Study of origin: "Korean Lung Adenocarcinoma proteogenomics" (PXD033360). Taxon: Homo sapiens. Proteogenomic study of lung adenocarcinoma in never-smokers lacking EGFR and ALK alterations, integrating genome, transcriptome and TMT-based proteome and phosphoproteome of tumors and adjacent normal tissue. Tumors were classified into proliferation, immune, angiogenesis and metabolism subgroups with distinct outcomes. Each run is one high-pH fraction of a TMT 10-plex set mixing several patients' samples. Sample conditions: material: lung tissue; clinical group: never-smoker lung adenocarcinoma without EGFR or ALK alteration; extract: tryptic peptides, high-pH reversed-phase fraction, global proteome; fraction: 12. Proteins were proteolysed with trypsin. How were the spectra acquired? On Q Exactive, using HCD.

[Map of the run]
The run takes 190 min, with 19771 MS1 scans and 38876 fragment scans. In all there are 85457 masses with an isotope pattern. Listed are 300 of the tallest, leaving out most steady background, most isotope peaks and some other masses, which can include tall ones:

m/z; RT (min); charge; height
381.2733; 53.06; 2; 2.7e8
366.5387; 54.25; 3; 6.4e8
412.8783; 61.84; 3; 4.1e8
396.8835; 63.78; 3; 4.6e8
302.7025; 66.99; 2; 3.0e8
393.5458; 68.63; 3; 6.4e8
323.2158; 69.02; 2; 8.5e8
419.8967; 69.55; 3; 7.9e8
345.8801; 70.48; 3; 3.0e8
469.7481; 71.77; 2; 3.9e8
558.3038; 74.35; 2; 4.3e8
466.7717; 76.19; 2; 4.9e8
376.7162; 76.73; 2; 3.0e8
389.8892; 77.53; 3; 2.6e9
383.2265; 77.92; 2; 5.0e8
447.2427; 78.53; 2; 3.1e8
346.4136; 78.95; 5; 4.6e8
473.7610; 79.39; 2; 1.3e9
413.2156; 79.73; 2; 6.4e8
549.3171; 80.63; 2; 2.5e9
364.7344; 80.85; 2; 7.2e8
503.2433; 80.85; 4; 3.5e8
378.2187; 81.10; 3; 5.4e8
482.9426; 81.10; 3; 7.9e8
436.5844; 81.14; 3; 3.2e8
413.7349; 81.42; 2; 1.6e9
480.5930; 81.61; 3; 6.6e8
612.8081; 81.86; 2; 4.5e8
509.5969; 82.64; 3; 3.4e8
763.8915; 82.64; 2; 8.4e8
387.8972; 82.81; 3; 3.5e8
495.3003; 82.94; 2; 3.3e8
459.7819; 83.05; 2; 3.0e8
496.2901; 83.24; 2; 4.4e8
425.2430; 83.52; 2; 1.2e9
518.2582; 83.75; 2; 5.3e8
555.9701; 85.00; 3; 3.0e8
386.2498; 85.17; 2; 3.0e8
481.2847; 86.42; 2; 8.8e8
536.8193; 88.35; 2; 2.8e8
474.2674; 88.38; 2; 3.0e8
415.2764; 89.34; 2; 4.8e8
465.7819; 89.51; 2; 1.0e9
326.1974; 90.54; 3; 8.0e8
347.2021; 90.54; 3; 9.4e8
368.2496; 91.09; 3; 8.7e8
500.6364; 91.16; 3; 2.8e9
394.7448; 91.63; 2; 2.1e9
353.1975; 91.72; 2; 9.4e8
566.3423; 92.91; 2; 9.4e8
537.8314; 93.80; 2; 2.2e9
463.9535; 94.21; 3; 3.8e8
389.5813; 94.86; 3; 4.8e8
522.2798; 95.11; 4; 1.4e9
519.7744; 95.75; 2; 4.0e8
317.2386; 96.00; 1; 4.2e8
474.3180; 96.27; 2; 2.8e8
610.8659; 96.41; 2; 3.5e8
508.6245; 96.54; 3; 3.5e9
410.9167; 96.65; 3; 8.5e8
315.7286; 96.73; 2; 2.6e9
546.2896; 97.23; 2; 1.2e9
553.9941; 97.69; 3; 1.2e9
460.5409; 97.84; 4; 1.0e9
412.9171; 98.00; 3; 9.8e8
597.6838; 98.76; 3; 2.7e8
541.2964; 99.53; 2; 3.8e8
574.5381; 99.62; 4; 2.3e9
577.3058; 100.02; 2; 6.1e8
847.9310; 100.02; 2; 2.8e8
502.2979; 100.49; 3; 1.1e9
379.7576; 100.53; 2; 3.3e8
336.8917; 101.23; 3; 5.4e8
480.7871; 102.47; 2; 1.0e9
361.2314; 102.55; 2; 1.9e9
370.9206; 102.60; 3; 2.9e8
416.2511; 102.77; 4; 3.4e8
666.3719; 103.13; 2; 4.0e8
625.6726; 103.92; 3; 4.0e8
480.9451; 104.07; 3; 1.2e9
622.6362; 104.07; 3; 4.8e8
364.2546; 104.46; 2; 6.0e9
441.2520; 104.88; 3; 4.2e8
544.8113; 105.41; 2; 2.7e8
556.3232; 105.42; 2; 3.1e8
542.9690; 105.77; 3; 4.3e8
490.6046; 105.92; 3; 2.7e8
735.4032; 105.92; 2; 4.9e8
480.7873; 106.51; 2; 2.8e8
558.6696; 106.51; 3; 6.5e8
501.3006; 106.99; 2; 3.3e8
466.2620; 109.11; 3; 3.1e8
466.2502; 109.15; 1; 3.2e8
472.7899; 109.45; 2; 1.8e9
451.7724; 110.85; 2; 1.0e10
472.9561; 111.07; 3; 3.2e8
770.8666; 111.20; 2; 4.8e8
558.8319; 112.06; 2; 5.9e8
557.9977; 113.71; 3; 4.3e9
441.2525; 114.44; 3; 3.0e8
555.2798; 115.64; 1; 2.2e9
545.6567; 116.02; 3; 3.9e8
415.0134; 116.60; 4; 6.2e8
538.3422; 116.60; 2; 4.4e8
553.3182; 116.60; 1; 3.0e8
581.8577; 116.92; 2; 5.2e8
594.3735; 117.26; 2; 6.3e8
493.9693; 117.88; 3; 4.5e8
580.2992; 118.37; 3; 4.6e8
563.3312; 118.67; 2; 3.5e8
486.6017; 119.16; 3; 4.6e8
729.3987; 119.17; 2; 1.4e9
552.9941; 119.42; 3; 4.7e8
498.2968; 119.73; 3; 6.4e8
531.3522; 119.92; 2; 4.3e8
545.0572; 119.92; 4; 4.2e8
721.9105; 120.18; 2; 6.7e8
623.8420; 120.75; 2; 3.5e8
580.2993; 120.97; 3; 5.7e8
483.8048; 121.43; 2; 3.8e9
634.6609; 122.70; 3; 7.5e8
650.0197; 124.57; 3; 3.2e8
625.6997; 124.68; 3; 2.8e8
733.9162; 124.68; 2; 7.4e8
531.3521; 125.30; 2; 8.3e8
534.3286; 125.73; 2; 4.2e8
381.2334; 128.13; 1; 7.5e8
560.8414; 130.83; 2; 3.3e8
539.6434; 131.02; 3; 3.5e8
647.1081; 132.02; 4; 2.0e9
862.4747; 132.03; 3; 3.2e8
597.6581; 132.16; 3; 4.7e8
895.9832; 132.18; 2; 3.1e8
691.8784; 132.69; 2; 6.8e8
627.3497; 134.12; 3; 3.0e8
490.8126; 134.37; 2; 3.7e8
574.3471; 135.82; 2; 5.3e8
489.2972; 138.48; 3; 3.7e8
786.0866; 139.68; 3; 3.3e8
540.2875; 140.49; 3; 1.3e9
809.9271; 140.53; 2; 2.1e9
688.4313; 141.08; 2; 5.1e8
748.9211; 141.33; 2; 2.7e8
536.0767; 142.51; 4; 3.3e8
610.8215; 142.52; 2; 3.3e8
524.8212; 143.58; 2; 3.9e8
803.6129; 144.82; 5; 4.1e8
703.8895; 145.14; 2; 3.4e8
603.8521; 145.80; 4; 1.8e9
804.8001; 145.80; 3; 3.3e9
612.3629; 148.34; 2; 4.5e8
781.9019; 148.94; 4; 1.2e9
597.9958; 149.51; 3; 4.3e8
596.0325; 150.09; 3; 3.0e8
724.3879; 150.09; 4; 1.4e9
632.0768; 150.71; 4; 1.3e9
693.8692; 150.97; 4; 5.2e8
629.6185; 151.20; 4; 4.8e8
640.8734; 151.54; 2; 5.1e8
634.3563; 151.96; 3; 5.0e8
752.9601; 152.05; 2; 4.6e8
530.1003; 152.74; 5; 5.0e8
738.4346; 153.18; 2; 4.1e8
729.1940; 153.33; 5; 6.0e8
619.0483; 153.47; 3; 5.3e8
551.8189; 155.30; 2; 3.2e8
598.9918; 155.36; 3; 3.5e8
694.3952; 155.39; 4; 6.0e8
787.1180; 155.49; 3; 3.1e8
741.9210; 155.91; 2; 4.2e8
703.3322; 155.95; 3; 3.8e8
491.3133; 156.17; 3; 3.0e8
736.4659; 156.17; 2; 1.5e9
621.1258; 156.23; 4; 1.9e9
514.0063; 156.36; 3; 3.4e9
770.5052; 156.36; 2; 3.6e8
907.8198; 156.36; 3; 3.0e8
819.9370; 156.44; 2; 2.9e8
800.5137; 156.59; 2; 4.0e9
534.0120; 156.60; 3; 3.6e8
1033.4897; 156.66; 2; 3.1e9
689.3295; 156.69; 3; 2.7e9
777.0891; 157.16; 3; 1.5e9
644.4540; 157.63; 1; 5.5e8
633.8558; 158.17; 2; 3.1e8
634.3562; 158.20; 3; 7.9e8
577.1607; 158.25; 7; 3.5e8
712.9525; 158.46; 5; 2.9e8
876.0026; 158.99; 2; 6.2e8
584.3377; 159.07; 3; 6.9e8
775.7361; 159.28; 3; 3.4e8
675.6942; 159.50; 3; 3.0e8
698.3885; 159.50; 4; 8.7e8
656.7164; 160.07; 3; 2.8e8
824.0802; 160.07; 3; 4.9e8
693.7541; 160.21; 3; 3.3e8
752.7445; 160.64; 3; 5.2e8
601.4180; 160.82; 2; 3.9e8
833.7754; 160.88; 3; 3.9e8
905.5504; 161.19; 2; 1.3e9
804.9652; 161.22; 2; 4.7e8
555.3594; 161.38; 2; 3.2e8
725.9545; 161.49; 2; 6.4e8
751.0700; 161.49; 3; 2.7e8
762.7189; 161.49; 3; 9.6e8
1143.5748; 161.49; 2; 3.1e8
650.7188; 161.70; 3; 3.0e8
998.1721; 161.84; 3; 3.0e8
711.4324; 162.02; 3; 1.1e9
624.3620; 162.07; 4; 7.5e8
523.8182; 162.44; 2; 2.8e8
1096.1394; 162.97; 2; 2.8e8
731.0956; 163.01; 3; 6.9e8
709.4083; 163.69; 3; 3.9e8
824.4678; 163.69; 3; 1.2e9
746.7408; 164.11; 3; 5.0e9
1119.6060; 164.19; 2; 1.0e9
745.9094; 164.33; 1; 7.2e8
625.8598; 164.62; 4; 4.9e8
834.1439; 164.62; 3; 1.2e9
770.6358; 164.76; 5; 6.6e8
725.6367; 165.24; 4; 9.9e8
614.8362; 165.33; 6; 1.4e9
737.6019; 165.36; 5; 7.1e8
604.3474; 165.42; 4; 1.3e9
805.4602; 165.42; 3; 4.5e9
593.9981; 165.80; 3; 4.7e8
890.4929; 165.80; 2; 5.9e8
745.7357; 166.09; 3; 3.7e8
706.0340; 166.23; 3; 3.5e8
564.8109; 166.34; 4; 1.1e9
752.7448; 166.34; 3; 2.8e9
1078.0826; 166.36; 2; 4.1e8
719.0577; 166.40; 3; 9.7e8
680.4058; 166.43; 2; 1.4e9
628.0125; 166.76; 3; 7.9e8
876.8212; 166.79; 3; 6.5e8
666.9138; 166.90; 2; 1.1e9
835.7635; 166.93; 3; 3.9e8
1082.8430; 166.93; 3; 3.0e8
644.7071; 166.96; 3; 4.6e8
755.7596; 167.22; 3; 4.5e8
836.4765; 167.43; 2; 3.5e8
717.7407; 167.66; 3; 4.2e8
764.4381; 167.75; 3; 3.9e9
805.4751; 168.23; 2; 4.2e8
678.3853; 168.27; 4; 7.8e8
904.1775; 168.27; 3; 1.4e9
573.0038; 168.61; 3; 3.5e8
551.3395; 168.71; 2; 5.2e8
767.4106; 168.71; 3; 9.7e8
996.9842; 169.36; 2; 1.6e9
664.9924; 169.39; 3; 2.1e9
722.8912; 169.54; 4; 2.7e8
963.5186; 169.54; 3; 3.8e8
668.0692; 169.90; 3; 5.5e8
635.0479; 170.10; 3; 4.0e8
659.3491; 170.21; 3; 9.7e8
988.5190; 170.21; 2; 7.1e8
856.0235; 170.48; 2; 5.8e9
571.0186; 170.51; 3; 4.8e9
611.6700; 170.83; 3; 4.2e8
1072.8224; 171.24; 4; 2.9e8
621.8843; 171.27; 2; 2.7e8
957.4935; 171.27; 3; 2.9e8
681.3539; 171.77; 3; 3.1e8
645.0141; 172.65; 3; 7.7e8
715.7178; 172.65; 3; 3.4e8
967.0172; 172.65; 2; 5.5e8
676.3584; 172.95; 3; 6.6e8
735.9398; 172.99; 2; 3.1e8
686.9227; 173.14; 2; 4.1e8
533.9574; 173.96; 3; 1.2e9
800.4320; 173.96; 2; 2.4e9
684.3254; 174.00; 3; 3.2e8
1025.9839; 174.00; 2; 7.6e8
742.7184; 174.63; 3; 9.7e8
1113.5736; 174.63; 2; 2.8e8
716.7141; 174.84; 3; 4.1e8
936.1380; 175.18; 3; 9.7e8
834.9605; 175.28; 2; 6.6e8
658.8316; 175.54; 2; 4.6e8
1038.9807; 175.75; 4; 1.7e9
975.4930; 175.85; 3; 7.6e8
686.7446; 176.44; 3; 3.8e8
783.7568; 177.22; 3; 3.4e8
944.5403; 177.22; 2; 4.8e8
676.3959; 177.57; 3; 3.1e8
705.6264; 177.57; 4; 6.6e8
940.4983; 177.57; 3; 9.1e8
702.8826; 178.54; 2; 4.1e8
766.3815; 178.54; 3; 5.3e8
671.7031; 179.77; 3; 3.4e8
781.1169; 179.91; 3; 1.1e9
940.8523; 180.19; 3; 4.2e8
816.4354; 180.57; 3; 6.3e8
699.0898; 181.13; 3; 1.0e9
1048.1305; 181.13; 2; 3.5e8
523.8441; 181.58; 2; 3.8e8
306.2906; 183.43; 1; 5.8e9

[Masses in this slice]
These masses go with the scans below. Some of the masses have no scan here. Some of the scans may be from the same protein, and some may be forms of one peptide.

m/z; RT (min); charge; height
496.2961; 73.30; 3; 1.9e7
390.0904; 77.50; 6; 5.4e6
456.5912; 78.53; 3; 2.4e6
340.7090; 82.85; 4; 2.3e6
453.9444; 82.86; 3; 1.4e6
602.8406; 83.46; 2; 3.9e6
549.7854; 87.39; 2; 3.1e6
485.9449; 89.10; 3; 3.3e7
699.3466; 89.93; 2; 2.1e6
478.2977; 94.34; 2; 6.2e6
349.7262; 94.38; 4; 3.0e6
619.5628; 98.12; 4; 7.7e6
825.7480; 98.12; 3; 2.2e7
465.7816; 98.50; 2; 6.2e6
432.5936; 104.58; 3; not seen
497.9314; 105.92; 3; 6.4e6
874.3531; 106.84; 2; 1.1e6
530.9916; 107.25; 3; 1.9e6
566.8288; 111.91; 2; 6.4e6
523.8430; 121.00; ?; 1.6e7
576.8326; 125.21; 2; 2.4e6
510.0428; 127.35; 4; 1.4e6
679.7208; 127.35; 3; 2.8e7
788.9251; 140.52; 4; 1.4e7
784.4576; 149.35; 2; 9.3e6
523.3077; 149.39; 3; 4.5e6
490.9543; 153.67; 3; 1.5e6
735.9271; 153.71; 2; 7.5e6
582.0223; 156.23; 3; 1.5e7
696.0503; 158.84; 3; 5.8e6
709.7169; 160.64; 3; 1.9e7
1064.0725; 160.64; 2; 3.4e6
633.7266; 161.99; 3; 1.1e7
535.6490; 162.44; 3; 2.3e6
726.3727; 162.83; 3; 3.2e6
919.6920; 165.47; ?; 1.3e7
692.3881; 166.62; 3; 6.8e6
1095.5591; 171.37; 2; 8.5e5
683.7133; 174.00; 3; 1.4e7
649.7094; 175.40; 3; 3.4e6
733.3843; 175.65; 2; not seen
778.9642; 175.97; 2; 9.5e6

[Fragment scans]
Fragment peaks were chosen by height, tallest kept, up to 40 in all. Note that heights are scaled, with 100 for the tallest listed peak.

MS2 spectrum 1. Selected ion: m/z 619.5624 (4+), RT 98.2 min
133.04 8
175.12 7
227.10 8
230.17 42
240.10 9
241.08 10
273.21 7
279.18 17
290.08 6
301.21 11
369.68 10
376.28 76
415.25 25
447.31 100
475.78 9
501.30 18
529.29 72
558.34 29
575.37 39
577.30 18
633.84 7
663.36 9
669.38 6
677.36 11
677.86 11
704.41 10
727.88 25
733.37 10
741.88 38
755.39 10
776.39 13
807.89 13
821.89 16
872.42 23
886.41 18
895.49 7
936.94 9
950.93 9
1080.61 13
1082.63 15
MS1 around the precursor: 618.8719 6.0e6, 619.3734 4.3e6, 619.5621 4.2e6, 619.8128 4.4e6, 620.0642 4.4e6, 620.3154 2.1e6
Ion assignments:
y1: 376.28
y2: 447.31
y3: 575.37
y4: 704.41
b1: 301.21
b2: 415.25
b3: 529.29
b5: 755.39
b8(2+): 577.30
b9(2+): 633.84
b10(2+): 677.36
b11(2+): 741.88
b12(2+): 821.89
b13(2+): 886.41
b14(2+): 950.93
y3-17: 558.34
b11-17(2+): 733.37
a1: 273.21
a3: 501.30
internal PE: 227.10
internal EC(+57.02): 290.08
imm(C(cam)): 133.04
whole tag: 230.17
b10(2+) iso1: 677.86
Suggested sequence: (+229.16)-ANNPEQNRLSEC(+57.02)EEQAK(+229.16)
Estimated probability: 0.99
Source protein: Staphylococcal nuclease domain-containing protein 1 (SND1, Q7KZF4)

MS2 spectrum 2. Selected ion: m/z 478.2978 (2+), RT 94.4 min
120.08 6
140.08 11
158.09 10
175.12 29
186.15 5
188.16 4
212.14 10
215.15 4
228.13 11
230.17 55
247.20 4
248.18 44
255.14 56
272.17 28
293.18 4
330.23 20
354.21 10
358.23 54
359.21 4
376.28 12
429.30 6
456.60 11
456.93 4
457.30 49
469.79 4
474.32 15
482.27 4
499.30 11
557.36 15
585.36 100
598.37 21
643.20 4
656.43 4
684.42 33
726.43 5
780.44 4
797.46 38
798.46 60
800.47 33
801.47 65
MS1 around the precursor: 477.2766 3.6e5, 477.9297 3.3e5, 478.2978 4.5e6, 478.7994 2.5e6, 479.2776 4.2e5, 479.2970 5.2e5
Ion assignments:
y1: 175.12
y2: 272.17
y5: 499.30
y6: 598.37
b1: 358.23
b2: 457.30
b4: 585.36
b5: 684.42
y1-17: 158.09
y2-17: 255.14
y3-17: 354.21
y5-17: 482.27
a1: 330.23
a2: 429.30
a4: 557.36
a5: 656.43
parent-17(2+): 469.79
internal VAG: 228.13
whole tag: 230.17
Suggested sequence: (+229.16)-QVAGVPR
Estimated probability: 0.98
Source protein: Nucleoprotein TPR (TPR, P12270)

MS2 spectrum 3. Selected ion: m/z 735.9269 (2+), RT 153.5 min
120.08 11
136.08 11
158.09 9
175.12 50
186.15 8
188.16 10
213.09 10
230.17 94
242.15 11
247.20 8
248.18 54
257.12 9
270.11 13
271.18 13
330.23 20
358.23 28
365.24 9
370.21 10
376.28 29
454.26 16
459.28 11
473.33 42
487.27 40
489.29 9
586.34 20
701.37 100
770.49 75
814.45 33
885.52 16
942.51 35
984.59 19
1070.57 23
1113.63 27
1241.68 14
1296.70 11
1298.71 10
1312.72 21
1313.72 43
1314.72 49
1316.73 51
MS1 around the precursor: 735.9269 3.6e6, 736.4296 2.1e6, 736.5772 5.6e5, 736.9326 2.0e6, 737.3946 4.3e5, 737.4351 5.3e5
Ion assignments:
y1: 175.12
y6: 770.49
y7: 885.52
y8: 984.59
y9: 1113.63
b1: 358.23
b2: 487.27
b3: 586.34
b4: 701.37
b5: 814.45
b6: 942.51
b7: 1070.57
y1-17: 158.09
y2-17: 271.18
a1: 330.23
a2: 459.28
internal LQ: 242.15
internal QQ: 257.12
internal LQQ: 370.21
whole tag: 230.17
Suggested sequence: (+229.16)-QEVDLQQLIR
Estimated probability: 0.99
Source protein: Gasdermin-E (GSDME, O60443)

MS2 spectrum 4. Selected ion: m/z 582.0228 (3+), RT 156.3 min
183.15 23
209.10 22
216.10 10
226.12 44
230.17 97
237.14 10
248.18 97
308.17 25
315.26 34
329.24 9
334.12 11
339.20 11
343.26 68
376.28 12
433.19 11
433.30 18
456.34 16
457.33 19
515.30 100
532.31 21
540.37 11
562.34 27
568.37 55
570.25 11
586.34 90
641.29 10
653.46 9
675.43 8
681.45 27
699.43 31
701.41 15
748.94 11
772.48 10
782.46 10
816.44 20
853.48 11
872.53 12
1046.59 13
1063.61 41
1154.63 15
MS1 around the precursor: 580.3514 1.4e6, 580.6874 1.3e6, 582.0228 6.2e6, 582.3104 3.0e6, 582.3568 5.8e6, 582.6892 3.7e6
Ion assignments:
y7: 1063.61
y7(2+): 532.31
y10(2+): 701.41
b1: 343.26
b3: 568.37
b4: 681.45
y7-17: 1046.59
a1: 315.26
a3: 540.37
a4: 653.46
internal PQI: 339.20
whole tag: 230.17
Suggested sequence: (+229.16)-LPQITEIGMK(+229.16)R
Estimated probability: 0.90
Source protein: Leucine-rich repeat-containing protein 31 (LRRC31, Q6UY01)
Another precursor seems to contribute: (+229.16)-LLLSSETPIEGK(+229.16) [z=3] - y1 376.28, y2 433.30, b2 456.34, y3 562.34, y4 675.43, y5 772.48, b6 872.53

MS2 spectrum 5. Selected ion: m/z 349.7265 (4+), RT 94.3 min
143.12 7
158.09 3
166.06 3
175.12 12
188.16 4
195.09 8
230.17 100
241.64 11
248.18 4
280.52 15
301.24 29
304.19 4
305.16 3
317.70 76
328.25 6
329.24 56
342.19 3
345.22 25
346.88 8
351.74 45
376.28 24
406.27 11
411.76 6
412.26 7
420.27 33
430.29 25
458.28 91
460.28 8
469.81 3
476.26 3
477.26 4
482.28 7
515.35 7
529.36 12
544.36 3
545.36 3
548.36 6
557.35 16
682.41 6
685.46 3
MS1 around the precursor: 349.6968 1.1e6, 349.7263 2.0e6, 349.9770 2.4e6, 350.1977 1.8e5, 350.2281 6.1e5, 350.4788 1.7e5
Ion assignments:
y1: 376.28
y4(2+): 351.74
y5(2+): 420.27
y5(3+): 280.52
y6(2+): 469.81
b1: 329.24
b2: 458.28
b3: 557.35
y2-17: 515.35
y4-17: 685.46
y5-17(2+): 411.76
a1: 301.24
a2: 430.29
a3: 529.36
parent-18(4+): 345.22
internal HG: 195.09
whole tag: 230.17
Suggested sequence: (+229.16)-VEVHGLRK(+229.16)
Estimated probability: 0.98
Source protein: WD repeat-containing protein 81 (WDR81, Q562E7)

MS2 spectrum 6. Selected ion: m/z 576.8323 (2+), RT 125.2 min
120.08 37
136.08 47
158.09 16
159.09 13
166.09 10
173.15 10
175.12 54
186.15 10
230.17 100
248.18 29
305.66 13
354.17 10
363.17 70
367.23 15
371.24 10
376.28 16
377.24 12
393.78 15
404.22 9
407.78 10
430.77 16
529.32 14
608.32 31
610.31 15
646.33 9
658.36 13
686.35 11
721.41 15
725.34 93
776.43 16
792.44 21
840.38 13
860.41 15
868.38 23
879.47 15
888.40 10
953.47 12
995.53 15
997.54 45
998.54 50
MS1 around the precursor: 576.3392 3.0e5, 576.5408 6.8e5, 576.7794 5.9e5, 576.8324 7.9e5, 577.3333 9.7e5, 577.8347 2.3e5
Ion assignments:
y1: 175.12
y8: 776.43
b1: 377.24
b4: 608.32
b5: 721.41
b6: 792.44
b7: 879.47
y1-17: 158.09
imm(F): 120.08
whole tag: 230.17
Suggested sequence: (+229.16)-FGSSIASVR
Estimated probability: 0.99
Source protein: Integrin alpha-11 (ITGA11, Q9UKX5)

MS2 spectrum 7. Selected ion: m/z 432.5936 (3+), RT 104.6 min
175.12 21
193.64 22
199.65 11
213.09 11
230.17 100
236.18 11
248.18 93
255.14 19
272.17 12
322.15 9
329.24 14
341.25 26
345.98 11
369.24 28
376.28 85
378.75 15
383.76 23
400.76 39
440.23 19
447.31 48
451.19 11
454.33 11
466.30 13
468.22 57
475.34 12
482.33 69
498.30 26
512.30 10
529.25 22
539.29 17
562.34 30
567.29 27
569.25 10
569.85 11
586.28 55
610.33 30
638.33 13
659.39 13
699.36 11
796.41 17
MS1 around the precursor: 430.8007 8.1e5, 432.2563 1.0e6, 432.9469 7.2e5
Ion assignments:
y1: 175.12
y2: 272.17
y4: 529.25
y5: 586.28
y6: 699.36
y7: 796.41
b1(2+): 193.64
b5(2+): 383.76
b7(2+): 512.30
y2-17: 255.14
y5-17: 569.25
b2-17: 482.33
whole tag: 230.17
Suggested sequence: (+229.16)-RLPLGPC(+57.02)PR at M+1
Estimated probability: 0.99
Source protein: WD repeat-containing protein 81 (WDR81, Q562E7)

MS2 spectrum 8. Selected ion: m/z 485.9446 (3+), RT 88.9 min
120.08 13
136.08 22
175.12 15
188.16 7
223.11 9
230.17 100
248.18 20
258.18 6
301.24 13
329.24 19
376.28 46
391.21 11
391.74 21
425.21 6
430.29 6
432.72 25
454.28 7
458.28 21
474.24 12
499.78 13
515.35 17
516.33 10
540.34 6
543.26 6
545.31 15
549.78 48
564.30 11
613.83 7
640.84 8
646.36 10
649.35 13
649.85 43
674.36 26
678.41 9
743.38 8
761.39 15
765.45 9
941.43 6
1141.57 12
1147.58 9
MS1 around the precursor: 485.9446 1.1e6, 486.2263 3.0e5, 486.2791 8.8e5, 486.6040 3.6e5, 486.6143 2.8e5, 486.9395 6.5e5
Ion assignments:
y1: 376.28
y4(2+): 391.74
y6(2+): 499.78
y7(2+): 564.30
b1: 329.24
b2: 458.28
b3: 545.31
b4: 674.36
b5: 761.39
y2-17: 515.35
y2-17(2+): 258.18
y3-17: 678.41
y4-17: 765.45
b5-18: 743.38
a1: 301.24
a2: 430.29
a4: 646.36
imm(Y): 136.08
whole tag: 230.17
Suggested sequence: (+229.16)-VESESYRK(+229.16)
Estimated probability: 0.99
Source protein: Enolase-phosphatase E1 (ENOPH1, Q9UHY7)

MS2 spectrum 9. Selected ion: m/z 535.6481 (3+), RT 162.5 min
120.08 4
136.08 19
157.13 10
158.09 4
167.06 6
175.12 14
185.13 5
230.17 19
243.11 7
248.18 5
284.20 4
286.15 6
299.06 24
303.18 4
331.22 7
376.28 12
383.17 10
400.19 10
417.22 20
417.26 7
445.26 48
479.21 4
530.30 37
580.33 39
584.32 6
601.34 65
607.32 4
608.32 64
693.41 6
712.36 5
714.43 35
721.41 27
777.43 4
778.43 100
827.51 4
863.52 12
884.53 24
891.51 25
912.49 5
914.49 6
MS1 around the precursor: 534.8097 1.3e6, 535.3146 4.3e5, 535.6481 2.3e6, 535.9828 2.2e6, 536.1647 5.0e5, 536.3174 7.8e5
Ion assignments:
y1: 175.12
y2: 303.18
y3: 417.22
y4: 530.30
y5: 601.34
y6: 714.43
y7: 827.51
y8: 884.53
b1: 331.22
b2: 445.26
b3: 608.32
b4: 721.41
b5: 778.43
b6: 891.51
y1-17: 158.09
y2-17: 286.15
y3-17: 400.19
y5-17: 584.32
a2: 417.26
a3: 580.33
a4: 693.41
a6: 863.52
internal LA-28: 157.13
internal LA: 185.13
internal NQ: 243.11
internal LGL: 284.20
imm(Y): 136.08
whole tag: 230.17
Suggested sequence: (+229.16)-TNYLGLLAINQR
Estimated probability: 0.99
Source protein: Eosinophil peroxidase (EPX, P11678)

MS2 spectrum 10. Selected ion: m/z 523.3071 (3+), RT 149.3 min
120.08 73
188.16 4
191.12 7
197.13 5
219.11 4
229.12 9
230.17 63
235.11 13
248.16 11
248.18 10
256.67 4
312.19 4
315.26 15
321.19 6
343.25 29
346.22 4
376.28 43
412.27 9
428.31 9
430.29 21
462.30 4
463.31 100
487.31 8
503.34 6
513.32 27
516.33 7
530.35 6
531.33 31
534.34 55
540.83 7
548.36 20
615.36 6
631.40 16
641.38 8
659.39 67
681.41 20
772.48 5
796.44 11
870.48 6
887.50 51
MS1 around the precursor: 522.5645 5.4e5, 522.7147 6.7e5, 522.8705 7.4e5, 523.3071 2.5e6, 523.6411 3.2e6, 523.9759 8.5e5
Ion assignments:
y1: 376.28
y2: 463.31
y3: 534.34
y4: 681.41
y5: 796.44
b1: 343.25
b2: 430.29
b3: 531.33
b4: 659.39
b5: 772.48
b6: 887.50
y3-18: 516.33
b2-18: 412.27
b3-18: 513.32
b4-18: 641.38
b6-17: 870.48
a1: 315.26
a3: 503.34
a4: 631.40
internal FA-28: 191.12
internal FA: 219.11
internal LD: 229.12
imm(F): 120.08
whole tag: 230.17
Suggested sequence: (+229.16)-ISTQLDFASK(+229.16)
Estimated probability: 0.99
Source protein: Nucleoprotein TPR (TPR, P12270)

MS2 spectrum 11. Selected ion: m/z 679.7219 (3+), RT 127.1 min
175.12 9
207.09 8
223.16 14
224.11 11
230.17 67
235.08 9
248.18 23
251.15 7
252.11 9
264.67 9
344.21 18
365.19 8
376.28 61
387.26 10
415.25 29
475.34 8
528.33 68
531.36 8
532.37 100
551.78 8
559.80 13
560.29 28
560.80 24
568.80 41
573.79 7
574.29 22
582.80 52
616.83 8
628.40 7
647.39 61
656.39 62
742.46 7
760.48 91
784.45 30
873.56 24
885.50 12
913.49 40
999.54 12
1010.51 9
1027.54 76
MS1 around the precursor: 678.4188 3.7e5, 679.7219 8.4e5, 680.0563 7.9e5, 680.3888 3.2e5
Ion assignments:
y1: 376.28
y2: 475.34
y3: 532.37
y4: 647.39
y5: 760.48
y6: 873.56
b1: 344.21
b2: 415.25
b3: 528.33
b4: 656.39
b5: 784.45
b6: 913.49
b7: 1027.54
b8(2+): 582.80
y5-18: 742.46
b7-17: 1010.51
b8-18(2+): 573.79
b8-17(2+): 574.29
a2: 387.26
a4: 628.40
a6: 885.50
a7: 999.54
internal HI-28: 223.16
internal NH-28: 224.11
internal HI: 251.15
internal NH: 252.11
internal NHI: 365.19
whole tag: 230.17
Suggested sequence: (+229.16)-NALQQENHIIDGVK(+229.16)
Estimated probability: 0.99
Source protein: SRA stem-loop-interacting RNA-binding protein, mitochondrial (SLIRP, Q9GZT3)

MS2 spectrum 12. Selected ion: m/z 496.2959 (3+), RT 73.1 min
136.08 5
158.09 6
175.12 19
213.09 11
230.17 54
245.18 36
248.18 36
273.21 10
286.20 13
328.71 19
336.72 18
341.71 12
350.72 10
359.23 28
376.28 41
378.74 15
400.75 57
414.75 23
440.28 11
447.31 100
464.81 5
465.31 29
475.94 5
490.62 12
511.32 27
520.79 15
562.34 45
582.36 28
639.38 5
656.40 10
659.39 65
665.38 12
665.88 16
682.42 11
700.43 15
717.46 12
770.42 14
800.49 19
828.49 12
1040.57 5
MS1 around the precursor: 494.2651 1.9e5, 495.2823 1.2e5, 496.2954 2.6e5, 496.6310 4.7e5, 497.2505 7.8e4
Ion assignments:
y1: 376.28
y2: 447.31
y3: 562.34
y4: 659.39
b5: 700.43
b5(2+): 350.72
b6: 828.49
b6(2+): 414.75
b8: 1040.57
b8(2+): 520.79
y5-17: 770.42
b2-17: 440.28
b3-17: 511.32
b4-17: 582.36
b5-18: 682.42
b5-18(2+): 341.71
a6: 800.49
parent-17(3+): 490.62
internal PD: 213.09
whole tag: 230.17
Suggested sequence: (+229.16)-RAAATQPDAK(+229.16)
Estimated probability: 0.99
Source protein: Staphylococcal nuclease domain-containing protein 1 (SND1, Q7KZF4)

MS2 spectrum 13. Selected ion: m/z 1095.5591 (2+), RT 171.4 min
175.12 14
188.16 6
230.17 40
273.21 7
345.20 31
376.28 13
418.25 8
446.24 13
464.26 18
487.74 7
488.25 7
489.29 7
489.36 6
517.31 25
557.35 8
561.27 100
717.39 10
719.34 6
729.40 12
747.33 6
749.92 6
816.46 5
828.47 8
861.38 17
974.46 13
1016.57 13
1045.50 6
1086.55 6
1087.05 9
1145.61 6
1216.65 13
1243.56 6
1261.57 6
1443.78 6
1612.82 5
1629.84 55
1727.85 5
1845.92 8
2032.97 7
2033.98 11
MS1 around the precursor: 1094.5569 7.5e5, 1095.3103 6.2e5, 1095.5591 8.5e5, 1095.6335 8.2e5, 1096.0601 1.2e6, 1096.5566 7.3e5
Ion assignments:
y1: 175.12
y5: 517.31
y7: 717.39
y8: 816.46
y10: 1016.57
y11: 1145.61
y12: 1216.65
y14: 1443.78
y16: 1629.84
y18: 1845.92
b1: 345.20
b2: 446.24
b3: 561.27
b5: 747.33
b6: 861.38
b7: 974.46
b8: 1045.50
b10: 1261.57
y16-17: 1612.82
y17-17: 1727.85
b10-18: 1243.56
a2: 418.25
a5: 719.34
parent-18(2+): 1086.55
parent-17(2+): 1087.05
whole tag: 230.17
Suggested sequence: (+229.16)-DTN(+0.98)GENIAESLVAEGLATR
Estimated probability: 0.99
Source protein: Staphylococcal nuclease domain-containing protein 1 (SND1, Q7KZF4)

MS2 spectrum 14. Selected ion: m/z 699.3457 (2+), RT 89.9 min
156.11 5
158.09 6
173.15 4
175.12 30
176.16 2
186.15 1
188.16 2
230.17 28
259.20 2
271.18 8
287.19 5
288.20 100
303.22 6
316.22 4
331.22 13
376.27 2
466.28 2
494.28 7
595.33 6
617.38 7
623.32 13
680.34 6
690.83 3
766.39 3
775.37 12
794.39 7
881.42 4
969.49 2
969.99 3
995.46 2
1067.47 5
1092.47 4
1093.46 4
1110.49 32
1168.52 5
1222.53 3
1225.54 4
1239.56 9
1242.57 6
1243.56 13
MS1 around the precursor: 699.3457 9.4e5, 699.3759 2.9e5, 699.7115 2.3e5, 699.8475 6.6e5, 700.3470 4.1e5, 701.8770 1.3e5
Ion assignments:
y1: 175.12
y2: 288.20
y7: 775.37
y9: 1067.47
b1: 331.22
b2: 494.28
b3: 623.32
b4: 680.34
b5: 794.39
b6: 881.42
b7: 995.46
b8: 1110.49
y1-17: 158.09
y2-17: 271.18
b8-18: 1092.47
b8-17: 1093.46
a1: 303.22
a2: 466.28
a3: 595.33
a5: 766.39
parent-17(2+): 690.83
whole tag: 230.17
Suggested sequence: (+229.16)-TYEGNSNDIR
Estimated probability: 0.99
Source protein: Drebrin-like protein (DBNL, Q9UJU6)

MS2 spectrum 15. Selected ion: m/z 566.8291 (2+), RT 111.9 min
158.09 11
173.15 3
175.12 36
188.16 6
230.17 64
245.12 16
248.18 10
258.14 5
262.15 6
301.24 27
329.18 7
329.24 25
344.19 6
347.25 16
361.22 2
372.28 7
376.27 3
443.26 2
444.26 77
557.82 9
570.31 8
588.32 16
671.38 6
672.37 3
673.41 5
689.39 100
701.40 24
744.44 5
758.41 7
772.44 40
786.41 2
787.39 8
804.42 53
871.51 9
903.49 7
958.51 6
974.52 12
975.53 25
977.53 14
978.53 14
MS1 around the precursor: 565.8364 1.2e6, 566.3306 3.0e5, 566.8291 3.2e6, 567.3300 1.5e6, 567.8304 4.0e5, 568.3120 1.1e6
Ion assignments:
y1: 175.12
y2: 262.15
y3: 361.22
y7: 689.39
y8: 804.42
b1: 329.24
b2: 444.26
b4: 588.32
b5: 701.40
b6: 772.44
b7: 871.51
y1-17: 158.09
y2-17: 245.12
y3-17: 344.19
y7-18: 671.38
y7-17: 672.37
y8-18: 786.41
y8-17: 787.39
b4-18: 570.31
a1: 301.24
a5: 673.41
a6: 744.44
parent-18(2+): 557.82
internal GSL: 258.14
internal GSLA: 329.18
whole tag: 230.17
Suggested sequence: (+229.16)-VN(+0.98)GSLAVSR
Estimated probability: 0.99
Source protein: Protein phosphatase 1A (PPM1A, P35813) (or a close relative)

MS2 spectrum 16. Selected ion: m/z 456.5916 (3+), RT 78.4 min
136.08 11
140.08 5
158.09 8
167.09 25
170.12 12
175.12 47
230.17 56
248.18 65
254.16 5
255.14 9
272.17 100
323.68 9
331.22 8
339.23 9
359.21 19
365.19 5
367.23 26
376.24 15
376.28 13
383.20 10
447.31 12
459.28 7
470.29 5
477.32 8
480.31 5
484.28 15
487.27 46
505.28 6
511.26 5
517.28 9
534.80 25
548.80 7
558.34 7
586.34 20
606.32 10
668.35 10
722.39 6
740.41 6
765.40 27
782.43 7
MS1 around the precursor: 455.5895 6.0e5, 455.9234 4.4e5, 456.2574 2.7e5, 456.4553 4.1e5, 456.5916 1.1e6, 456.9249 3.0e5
Ion assignments:
y1: 175.12
y2: 272.17
y7: 782.43
y9(2+): 505.28
b1: 359.21
b2: 487.27
b3: 586.34
b5: 740.41
b7(2+): 484.28
b8(2+): 548.80
y1-17: 158.09
y2-18: 254.16
y2-17: 255.14
y3-18: 383.20
y6-17: 668.35
y7-17: 765.40
a1: 331.22
a2: 459.28
a3: 558.34
internal PGARE: 511.26
whole tag: 230.17
Suggested sequence: (+229.16)-EQVPGAREPR
Estimated probability: 0.99
Source protein: StAR-related lipid transfer protein 13 (STARD13, Q9Y3M8)

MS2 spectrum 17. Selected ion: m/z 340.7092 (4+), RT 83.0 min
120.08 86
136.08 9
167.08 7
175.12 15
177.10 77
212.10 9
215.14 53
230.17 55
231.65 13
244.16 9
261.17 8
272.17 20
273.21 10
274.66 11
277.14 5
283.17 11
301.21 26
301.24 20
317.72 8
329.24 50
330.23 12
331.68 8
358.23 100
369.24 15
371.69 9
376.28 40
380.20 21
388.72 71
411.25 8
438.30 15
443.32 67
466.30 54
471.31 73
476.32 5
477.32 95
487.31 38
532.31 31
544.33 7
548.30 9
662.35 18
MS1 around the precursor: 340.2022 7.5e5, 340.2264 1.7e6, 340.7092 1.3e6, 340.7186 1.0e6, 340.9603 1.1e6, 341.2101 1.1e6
Ion assignments:
y1: 175.12
y2: 272.17
y4(2+): 283.17
y6(2+): 388.72
b1: 301.21
b2: 358.23
b3: 471.31
y3-17: 411.25
y4-17: 548.30
y4-17(2+): 274.66
y5-17: 662.35
y5-17(2+): 331.68
y6-17(2+): 380.20
a1: 273.21
a2: 330.23
a3: 443.32
internal PN: 212.10
whole tag: 230.17
Suggested sequence: (+229.16)-AGLLPNHRPR
Estimated probability: 0.99
Source protein: Large ribosomal subunit protein mL66 (MRPS18A, Q9NVS2)

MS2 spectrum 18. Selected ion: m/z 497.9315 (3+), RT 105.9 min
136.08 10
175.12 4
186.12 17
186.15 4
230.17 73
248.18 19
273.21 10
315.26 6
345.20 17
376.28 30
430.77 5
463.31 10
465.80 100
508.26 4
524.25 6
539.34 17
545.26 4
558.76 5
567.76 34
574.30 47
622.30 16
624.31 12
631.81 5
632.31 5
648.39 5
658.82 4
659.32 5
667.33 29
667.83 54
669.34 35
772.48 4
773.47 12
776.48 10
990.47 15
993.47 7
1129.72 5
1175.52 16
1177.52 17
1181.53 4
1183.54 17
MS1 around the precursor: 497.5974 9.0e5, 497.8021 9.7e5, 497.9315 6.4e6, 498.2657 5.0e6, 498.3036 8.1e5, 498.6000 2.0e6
Ion assignments: none made
Suggested sequence: no peptide assigned

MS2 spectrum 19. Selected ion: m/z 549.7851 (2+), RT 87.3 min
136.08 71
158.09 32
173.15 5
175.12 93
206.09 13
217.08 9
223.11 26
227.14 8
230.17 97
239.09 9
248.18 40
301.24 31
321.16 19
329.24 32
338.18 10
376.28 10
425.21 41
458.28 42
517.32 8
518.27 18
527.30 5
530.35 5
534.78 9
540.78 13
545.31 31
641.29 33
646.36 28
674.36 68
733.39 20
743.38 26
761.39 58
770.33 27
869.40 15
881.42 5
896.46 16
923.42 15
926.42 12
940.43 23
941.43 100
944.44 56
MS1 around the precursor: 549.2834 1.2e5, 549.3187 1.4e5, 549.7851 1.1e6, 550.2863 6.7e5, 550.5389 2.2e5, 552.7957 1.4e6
Against scan 8, the neutral mass is about 357.26 Da lighter. Recurring here: scan 8's b1, b2, b3, b4 and b5.
Ion assignments:
y1: 175.12
y2: 338.18
y3: 425.21
y5: 641.29
y6: 770.33
b1: 329.24
b2: 458.28
b3: 545.31
b4: 674.36
b5: 761.39
y1-17: 158.09
y2-17: 321.16
b3-18: 527.30
b5-18: 743.38
a1: 301.24
a3: 517.32
a4: 646.36
a5: 733.39
parent-18(2+): 540.78
internal ES: 217.08
imm(Y): 136.08
whole tag: 230.17
Suggested sequence: (+229.16)-VESESYR
Estimated probability: 0.99
Source protein: Enolase-phosphatase E1 (ENOPH1, Q9UHY7)

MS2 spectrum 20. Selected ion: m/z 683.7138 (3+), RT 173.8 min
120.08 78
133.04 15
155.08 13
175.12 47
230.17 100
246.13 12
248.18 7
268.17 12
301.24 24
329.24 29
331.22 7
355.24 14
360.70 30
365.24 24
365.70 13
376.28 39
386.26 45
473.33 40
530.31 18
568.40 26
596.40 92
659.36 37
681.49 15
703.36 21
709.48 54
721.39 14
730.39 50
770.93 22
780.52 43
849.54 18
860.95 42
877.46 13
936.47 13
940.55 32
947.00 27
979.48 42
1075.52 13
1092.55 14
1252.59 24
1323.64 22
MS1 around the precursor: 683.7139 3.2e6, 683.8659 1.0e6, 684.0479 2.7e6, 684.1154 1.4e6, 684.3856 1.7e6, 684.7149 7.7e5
Ion assignments:
y1: 175.12
y2: 331.22
y5(2+): 360.70
y14(2+): 860.95
b1: 329.24
b2: 386.26
b4: 596.40
b5: 709.48
b6: 780.52
b7: 940.55
y5-17: 703.36
y7-17: 979.48
y8-17: 1092.55
y9-17: 1252.59
y10-17: 1323.64
a1: 301.24
a4: 568.40
a5: 681.49
internal GP: 155.08
internal GPL: 268.17
imm(F): 120.08
imm(C(cam)): 133.04
whole tag: 230.17
Suggested sequence: (+229.16)-VGPLLAC(+57.02)LFENQFRR
Estimated probability: 0.99
Source protein: Eosinophil peroxidase (EPX, P11678)

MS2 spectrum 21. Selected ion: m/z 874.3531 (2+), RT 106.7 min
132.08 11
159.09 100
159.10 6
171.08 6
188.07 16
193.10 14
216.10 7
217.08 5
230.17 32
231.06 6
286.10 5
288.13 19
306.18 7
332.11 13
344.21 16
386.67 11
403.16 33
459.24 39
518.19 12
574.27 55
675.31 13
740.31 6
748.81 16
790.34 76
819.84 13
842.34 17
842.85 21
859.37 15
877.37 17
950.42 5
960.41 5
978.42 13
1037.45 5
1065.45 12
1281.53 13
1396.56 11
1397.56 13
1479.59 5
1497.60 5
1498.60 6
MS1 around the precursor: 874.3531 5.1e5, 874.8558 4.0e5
Ion assignments:
b1: 344.21
b2: 459.24
b3: 574.27
b4: 675.31
b5: 790.34
b6: 877.37
b7: 978.42
b8: 1065.45
b10: 1281.53
b11: 1396.56
y2-64: 288.13
y3-64: 403.16
y4-64: 518.19
b6-18: 859.37
b7-18: 960.41
b12-64: 1479.59
a7: 950.42
parent-64(2+): 842.34
internal DT: 217.08
internal DD: 231.06
internal DDT: 332.11
imm(W): 159.09
whole tag: 230.17
parent-64(2+) iso1: 842.85
b11 iso1: 1397.56
Suggested sequence: (+229.16)-NDDTDSTSTDDM(+15.99)W
Estimated probability: 0.90
Source protein: Protein phosphatase 1A (PPM1A, P35813)

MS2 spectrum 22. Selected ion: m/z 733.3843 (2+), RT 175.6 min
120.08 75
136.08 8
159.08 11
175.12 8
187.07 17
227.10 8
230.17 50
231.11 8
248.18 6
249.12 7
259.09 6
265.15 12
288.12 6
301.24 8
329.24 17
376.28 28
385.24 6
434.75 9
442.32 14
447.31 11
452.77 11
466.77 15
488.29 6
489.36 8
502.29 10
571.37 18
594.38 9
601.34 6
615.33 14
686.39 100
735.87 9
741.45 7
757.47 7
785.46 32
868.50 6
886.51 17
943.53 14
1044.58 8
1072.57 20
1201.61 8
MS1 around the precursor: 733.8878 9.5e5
Ion assignments:
y2: 265.15
b1: 329.24
b2: 442.32
b3: 571.37
b4: 686.39
b5: 785.46
b6: 886.51
b7: 943.53
b8: 1072.57
b9: 1201.61
b6-18: 868.50
a1: 301.24
a5: 757.47
a8: 1044.58
internal TG: 159.08
internal GE: 187.07
internal EE: 259.09
internal TGE: 288.12
imm(F): 120.08
whole tag: 230.17
Suggested sequence: (+229.16)-VLEDVTGEEFV
Estimated probability: 0.99
Source protein: Apoptosis inhibitor 5 (API5, Q9BZZ5)

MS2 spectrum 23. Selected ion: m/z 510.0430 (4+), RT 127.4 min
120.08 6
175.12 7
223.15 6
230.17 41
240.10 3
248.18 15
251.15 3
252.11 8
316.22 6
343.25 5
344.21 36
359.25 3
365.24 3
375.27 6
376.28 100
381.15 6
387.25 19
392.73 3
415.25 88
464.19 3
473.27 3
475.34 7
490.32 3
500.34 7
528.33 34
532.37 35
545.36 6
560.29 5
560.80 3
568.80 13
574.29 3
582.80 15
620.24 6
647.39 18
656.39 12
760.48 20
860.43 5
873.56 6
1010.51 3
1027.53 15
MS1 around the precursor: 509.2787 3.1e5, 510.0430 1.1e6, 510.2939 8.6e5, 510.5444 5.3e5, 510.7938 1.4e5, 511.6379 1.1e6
Same neutral mass as scan 11, in a different charge state and at about the same time. Shared peaks include scan 11's b7, b8(2+), y1, y2, y3, y4, y5 and y6.
Ion assignments:
y1: 376.28
y2: 475.34
y3: 532.37
y4: 647.39
y5: 760.48
y6: 873.56
b1: 344.21
b2: 415.25
b3: 528.33
b4: 656.39
b7: 1027.53
b8(2+): 582.80
y1-17: 359.25
b7-17: 1010.51
b8-17(2+): 574.29
a1: 316.22
a2: 387.25
a3: 500.34
internal HI-28: 223.15
internal HI: 251.15
internal NH: 252.11
internal ENH: 381.15
whole tag: 230.17
Suggested sequence: (+229.16)-NALQQENHIIDGVK(+229.16)
Estimated probability: 0.99
Source protein: SRA stem-loop-interacting RNA-binding protein, mitochondrial (SLIRP, Q9GZT3)

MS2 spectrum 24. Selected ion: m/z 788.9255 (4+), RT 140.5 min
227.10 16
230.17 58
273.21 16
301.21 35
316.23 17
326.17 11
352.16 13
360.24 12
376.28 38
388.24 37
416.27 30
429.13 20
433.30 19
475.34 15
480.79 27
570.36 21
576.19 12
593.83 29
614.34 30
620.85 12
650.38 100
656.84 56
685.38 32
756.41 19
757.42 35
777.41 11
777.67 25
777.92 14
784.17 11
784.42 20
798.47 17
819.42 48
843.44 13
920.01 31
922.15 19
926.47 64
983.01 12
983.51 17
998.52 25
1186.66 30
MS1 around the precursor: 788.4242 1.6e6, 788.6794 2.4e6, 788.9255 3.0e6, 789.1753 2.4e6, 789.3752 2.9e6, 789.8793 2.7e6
Ion assignments: none made
Suggested sequence: unidentified

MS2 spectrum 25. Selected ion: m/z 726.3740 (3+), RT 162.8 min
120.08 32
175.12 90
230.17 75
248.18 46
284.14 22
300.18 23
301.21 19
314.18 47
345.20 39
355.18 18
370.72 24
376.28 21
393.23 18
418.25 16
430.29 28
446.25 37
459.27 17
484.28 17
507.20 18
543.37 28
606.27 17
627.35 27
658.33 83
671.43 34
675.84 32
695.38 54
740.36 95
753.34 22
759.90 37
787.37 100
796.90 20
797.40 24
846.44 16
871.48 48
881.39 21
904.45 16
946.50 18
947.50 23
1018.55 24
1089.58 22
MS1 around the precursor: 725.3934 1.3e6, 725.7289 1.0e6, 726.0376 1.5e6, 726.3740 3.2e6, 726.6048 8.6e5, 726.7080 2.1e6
Ion assignments:
y1: 175.12
y11(2+): 695.38
y12(2+): 759.90
b1: 345.20
b2: 446.25
b4: 658.33
b5: 787.37
y7-17: 871.48
y8-17: 1018.55
y9-17: 1089.58
a2: 418.25
internal PW: 284.14
internal PWA: 355.18
imm(F): 120.08
whole tag: 230.17
Suggested sequence: (+229.16)-DTPDEPWAFPAREFLR at M+1
Estimated probability: 0.90
Source protein: Staphylococcal nuclease domain-containing protein 1 (SND1, Q7KZF4)

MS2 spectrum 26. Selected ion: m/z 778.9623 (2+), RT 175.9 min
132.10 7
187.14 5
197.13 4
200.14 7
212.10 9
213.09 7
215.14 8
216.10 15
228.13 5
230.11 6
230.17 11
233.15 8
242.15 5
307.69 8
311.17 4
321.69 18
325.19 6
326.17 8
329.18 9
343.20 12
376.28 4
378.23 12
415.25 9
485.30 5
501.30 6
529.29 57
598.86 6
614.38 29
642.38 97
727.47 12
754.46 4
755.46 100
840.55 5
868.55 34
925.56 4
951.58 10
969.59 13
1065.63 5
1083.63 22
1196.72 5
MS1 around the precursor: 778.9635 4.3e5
Ion assignments:
y1: 132.10
y2: 233.15
b2: 415.25
b3: 529.29
b4: 642.38
b5: 755.46
b6: 868.55
b7: 969.59
b8: 1083.63
b9: 1196.72
y2-18: 215.14
y3-18: 343.20
b7-18: 951.58
b8-18: 1065.63
a3: 501.30
a4: 614.38
a5: 727.47
a6: 840.55
internal NL-28: 200.14
internal QT-18: 212.10
internal TN: 216.10
internal NL: 228.13
internal QT: 230.11
internal LQ: 242.15
internal LTN-18: 311.17
internal LTN: 329.18
whole tag: 230.17
Suggested sequence: (+229.16)-GQNLLLTNLQTI
Estimated probability: 0.99
Source protein: Nucleoprotein TPR (TPR, P12270)

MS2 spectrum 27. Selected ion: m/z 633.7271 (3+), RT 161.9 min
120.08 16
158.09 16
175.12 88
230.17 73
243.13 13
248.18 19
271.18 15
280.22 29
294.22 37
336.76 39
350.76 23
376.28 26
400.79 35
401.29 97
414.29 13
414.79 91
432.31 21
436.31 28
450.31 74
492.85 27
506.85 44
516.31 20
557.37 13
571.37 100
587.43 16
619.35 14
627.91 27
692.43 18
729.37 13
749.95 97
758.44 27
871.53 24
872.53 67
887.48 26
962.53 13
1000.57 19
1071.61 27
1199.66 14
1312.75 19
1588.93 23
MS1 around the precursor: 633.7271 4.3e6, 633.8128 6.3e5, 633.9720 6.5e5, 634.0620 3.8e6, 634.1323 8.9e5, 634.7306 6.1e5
Ion assignments: none made
Suggested sequence: no reliable match

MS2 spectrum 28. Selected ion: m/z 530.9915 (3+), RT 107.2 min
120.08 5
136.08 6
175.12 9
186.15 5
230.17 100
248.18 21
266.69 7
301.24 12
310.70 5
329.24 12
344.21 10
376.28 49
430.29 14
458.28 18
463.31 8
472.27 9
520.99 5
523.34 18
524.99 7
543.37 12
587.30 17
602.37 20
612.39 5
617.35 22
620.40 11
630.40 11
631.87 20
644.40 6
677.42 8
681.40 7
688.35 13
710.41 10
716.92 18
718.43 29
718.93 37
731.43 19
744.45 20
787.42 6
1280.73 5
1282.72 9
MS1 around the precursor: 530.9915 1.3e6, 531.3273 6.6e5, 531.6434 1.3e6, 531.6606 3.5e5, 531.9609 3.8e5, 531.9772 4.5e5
Ion assignments:
y1: 376.28
y2(2+): 266.69
y9(2+): 631.87
b1: 329.24
b2: 430.29
b3: 543.37
b4: 630.40
b5: 744.45
y3-17: 644.40
y4-17: 731.43
b4-18: 612.39
a1: 301.24
parent-18(3+): 524.99
whole tag: 230.17
Suggested sequence: (+229.16)-VTLSNVSERK(+229.16)
Estimated probability: 0.99
Source protein: Integrin alpha-11 (ITGA11, Q9UKX5)

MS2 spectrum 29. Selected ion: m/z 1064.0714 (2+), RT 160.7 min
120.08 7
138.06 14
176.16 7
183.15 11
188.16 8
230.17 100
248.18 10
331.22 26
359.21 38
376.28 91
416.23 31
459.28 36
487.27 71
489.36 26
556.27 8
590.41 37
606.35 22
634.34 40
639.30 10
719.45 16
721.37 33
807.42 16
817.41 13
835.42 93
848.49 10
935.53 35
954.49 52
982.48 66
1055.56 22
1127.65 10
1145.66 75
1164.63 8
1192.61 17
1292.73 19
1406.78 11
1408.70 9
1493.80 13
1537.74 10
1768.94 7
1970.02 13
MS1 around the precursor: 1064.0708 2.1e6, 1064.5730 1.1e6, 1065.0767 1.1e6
Ion assignments:
y1: 376.28
y2: 489.36
y3: 590.41
y4: 719.45
y5: 848.49
y6: 935.53
y8: 1145.66
y9: 1292.73
y10: 1406.78
y11: 1493.80
y14: 1768.94
b1: 359.21
b2: 416.23
b3: 487.27
b4: 634.34
b5: 721.37
b6: 835.42
b7: 982.48
b9: 1192.61
b11: 1408.70
b12: 1537.74
y8-18: 1127.65
b6-18: 817.41
a1: 331.22
a3: 459.28
a4: 606.35
a6: 807.42
a7: 954.49
a9: 1164.63
parent-17(2+): 1055.56
internal PISEE: 556.27
imm(F): 120.08
whole tag: 230.17
Suggested sequence: (+229.16)-EGAFSNFPISEETIK(+229.16)
Estimated probability: 0.99
Source protein: Nucleolar RNA helicase 2 (DDX21, Q9NR30) (or a close relative)

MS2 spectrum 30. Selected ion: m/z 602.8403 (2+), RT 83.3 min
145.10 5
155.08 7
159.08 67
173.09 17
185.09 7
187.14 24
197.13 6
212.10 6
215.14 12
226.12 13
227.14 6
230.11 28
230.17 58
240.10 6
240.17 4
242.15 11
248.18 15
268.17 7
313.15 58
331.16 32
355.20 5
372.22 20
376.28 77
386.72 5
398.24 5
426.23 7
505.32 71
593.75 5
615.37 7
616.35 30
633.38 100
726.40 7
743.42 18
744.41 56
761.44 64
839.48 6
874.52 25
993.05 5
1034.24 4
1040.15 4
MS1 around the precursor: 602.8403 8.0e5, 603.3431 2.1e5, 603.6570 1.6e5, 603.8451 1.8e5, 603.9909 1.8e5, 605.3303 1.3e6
Ion assignments:
y1: 376.28
y2: 505.32
y3: 633.38
y4: 761.44
y5: 874.52
b2: 159.08
b3: 230.11
b4: 331.16
y3-18: 615.37
y3-17: 616.35
y4-18: 743.42
y4-17: 744.41
y4-18(2+): 372.22
b3-18: 212.10
b4-18: 313.15
b5-18: 426.23
internal AT-28: 145.10
internal AT-18: 155.08
internal AT: 173.09
internal TL-28: 187.14
internal TL-18: 197.13
internal TL: 215.14
internal LQ: 242.15
whole tag: 230.17
Suggested sequence: SAATLQQEK(+229.16)
Estimated probability: 0.99
Source protein: Fibulin-1 (FBLN1, P23142)

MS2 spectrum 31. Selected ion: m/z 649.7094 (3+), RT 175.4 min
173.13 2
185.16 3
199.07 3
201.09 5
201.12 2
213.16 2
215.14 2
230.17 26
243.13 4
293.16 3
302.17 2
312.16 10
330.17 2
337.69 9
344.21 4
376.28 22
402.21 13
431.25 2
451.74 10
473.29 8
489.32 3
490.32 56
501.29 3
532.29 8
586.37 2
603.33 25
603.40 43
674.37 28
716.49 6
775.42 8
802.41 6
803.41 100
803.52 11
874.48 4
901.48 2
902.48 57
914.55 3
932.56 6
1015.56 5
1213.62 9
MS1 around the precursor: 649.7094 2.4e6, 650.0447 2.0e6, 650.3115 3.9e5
Ion assignments:
y1: 376.28
y2: 490.32
y3: 603.40
y4: 716.49
y5: 803.52
y6: 932.56
b1: 344.21
b2: 431.25
b3: 532.29
b4: 603.33
b5: 674.37
b6: 803.41
b7: 902.48
b8: 1015.56
y2-17: 473.29
y3-17: 586.37
y6-18: 914.55
b10-18: 1213.62
a6: 775.42
a7: 874.48
internal SL-28: 173.13
internal VI-28: 185.16
internal AE: 201.09
internal SL: 201.12
internal VI: 213.16
internal IE-28: 215.14
internal IE: 243.13
internal IES-18: 312.16
internal IES: 330.17
whole tag: 230.17
Suggested sequence: (+229.16)-NSTAAEVIESLINK(+229.16)
Estimated probability: 0.99
Source protein: Unconventional myosin-IXa (MYO9A, B2RTY4)

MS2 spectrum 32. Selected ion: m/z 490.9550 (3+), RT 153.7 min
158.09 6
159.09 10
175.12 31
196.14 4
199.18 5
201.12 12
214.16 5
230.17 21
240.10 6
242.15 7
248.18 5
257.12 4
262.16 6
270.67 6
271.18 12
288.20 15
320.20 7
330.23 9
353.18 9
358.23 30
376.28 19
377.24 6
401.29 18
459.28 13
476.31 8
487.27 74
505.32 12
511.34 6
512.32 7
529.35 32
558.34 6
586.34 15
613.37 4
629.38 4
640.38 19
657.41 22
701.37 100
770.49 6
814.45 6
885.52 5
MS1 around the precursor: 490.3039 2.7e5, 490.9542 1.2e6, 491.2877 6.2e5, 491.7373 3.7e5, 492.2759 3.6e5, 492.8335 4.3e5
Same neutral mass as scan 3, at another charge and at about the same time. Shared peaks include that scan's b1, b2, b3, b4, b5, y1, y6 and y7.
Ion assignments:
y1: 175.12
y2: 288.20
y3: 401.29
y4: 529.35
y5: 657.41
y6: 770.49
y7: 885.52
b1: 358.23
b2: 487.27
b3: 586.34
b4: 701.37
b5: 814.45
y1-17: 158.09
y2-17: 271.18
y4-18: 511.34
y4-17: 512.32
y5-17: 640.38
y6-17(2+): 377.24
a1: 330.23
a2: 459.28
a3: 558.34
internal LQ-28: 214.16
internal LQ: 242.15
internal QQ: 257.12
whole tag: 230.17
Suggested sequence: (+229.16)-QEVDLQQLIR
Estimated probability: 0.99
Source protein: Gasdermin-E (GSDME, O60443)

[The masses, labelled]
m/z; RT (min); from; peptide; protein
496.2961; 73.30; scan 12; (+229.16)-RAAATQPDAK(+229.16); SND1
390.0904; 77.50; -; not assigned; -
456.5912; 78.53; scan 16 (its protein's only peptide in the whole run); (+229.16)-EQVPGAREPR; STARD13 (rests on one peptide)
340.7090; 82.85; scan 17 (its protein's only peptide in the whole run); (+229.16)-AGLLPNHRPR; MRPS18A (rests on one peptide)
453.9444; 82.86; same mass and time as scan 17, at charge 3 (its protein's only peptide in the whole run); (+229.16)-AGLLPNHRPR; MRPS18A (rests on one peptide)
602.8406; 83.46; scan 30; SAATLQQEK(+229.16); FBLN1
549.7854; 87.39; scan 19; (+229.16)-VESESYR; ENOPH1
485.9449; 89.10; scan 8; (+229.16)-VESESYRK(+229.16); ENOPH1
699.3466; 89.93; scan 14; (+229.16)-TYEGNSNDIR; DBNL
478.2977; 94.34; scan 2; (+229.16)-QVAGVPR; TPR
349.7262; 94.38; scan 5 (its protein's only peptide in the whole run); (+229.16)-VEVHGLRK(+229.16); WDR81 (rests on one peptide)
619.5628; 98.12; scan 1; (+229.16)-ANNPEQNRLSEC(+57.02)EEQAK(+229.16); SND1
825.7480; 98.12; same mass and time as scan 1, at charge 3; (+229.16)-ANNPEQNRLSEC(+57.02)EEQAK(+229.16); SND1
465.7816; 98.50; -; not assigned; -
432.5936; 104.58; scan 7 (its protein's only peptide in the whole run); (+229.16)-RLPLGPC(+57.02)PR at M+1; WDR81 (rests on one peptide)
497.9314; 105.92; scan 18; not assigned; -
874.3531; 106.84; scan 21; (+229.16)-NDDTDSTSTDDM(+15.99)W; PPM1A
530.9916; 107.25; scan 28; (+229.16)-VTLSNVSERK(+229.16); ITGA11
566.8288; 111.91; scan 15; (+229.16)-VN(+0.98)GSLAVSR; PPM1A (or a close relative)
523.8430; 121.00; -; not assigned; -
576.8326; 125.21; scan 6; (+229.16)-FGSSIASVR; ITGA11
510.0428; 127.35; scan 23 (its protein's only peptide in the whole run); (+229.16)-NALQQENHIIDGVK(+229.16); SLIRP (rests on one peptide)
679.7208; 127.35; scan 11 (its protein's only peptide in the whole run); (+229.16)-NALQQENHIIDGVK(+229.16); SLIRP (rests on one peptide)
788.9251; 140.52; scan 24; not assigned; -
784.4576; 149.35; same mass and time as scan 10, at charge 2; (+229.16)-ISTQLDFASK(+229.16); TPR
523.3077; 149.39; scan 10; (+229.16)-ISTQLDFASK(+229.16); TPR
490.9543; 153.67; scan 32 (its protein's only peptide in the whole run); (+229.16)-QEVDLQQLIR; GSDME (rests on one peptide)
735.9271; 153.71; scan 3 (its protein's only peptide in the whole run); (+229.16)-QEVDLQQLIR; GSDME (rests on one peptide)
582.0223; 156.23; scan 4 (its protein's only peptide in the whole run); (+229.16)-LPQITEIGMK(+229.16)R; LRRC31 (rests on one peptide)
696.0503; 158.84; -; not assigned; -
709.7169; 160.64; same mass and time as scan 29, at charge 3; (+229.16)-EGAFSNFPISEETIK(+229.16); DDX21 (or a close relative)
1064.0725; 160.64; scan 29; (+229.16)-EGAFSNFPISEETIK(+229.16); DDX21 (or a close relative)
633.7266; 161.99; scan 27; not assigned; -
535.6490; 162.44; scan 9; (+229.16)-TNYLGLLAINQR; EPX
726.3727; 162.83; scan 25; (+229.16)-DTPDEPWAFPAREFLR at M+1; SND1
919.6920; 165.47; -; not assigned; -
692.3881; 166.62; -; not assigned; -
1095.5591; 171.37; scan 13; (+229.16)-DTN(+0.98)GENIAESLVAEGLATR; SND1
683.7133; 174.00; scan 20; (+229.16)-VGPLLAC(+57.02)LFENQFRR; EPX
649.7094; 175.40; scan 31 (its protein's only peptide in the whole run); (+229.16)-NSTAAEVIESLINK(+229.16); MYO9A (rests on one peptide)
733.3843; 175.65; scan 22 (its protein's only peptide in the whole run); (+229.16)-VLEDVTGEEFV; API5 (rests on one peptide)
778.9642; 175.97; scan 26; (+229.16)-GQNLLLTNLQTI; TPR

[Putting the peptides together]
- Scans 1, 12, 13 and 25: 4 peptides of Staphylococcal nuclease domain-containing protein 1 (SND1, Q7KZF4). These scans cover residues 62-87, 117-135 and 141-157 of its 910 residues.
- Scans 2, 10 and 26: 3 peptides of Nucleoprotein TPR (TPR, P12270). These scans cover residues 714-723, 811-822 and 2157-2163 of its 2363 residues.
- Scans 5 and 7: 2 peptides of WD repeat-containing protein 81 (WDR81, Q562E7). These scans cover residues 70-78 and 105-112 of its 1941 residues.
- Scans 6 and 28: 2 peptides of Integrin alpha-11 (ITGA11, Q9UKX5). These scans cover residues 91-100 and 542-550 of its 1188 residues.
- Scans 8 and 19: 2 peptides of Enolase-phosphatase E1 (ENOPH1, Q9UHY7). These scans cover residues 188-195 of its 261 residues.
- Scans 9 and 20: 2 peptides of Eosinophil peroxidase (EPX, P11678). These scans cover residues 329-340 and 629-643 of its 715 residues.
- Scans 15 and 21: 2 peptides of Protein phosphatase 1A (PPM1A, P35813). These scans cover residues 187-195 and 370-382 of its 382 residues. 1 of the peptides could also come from a close relative.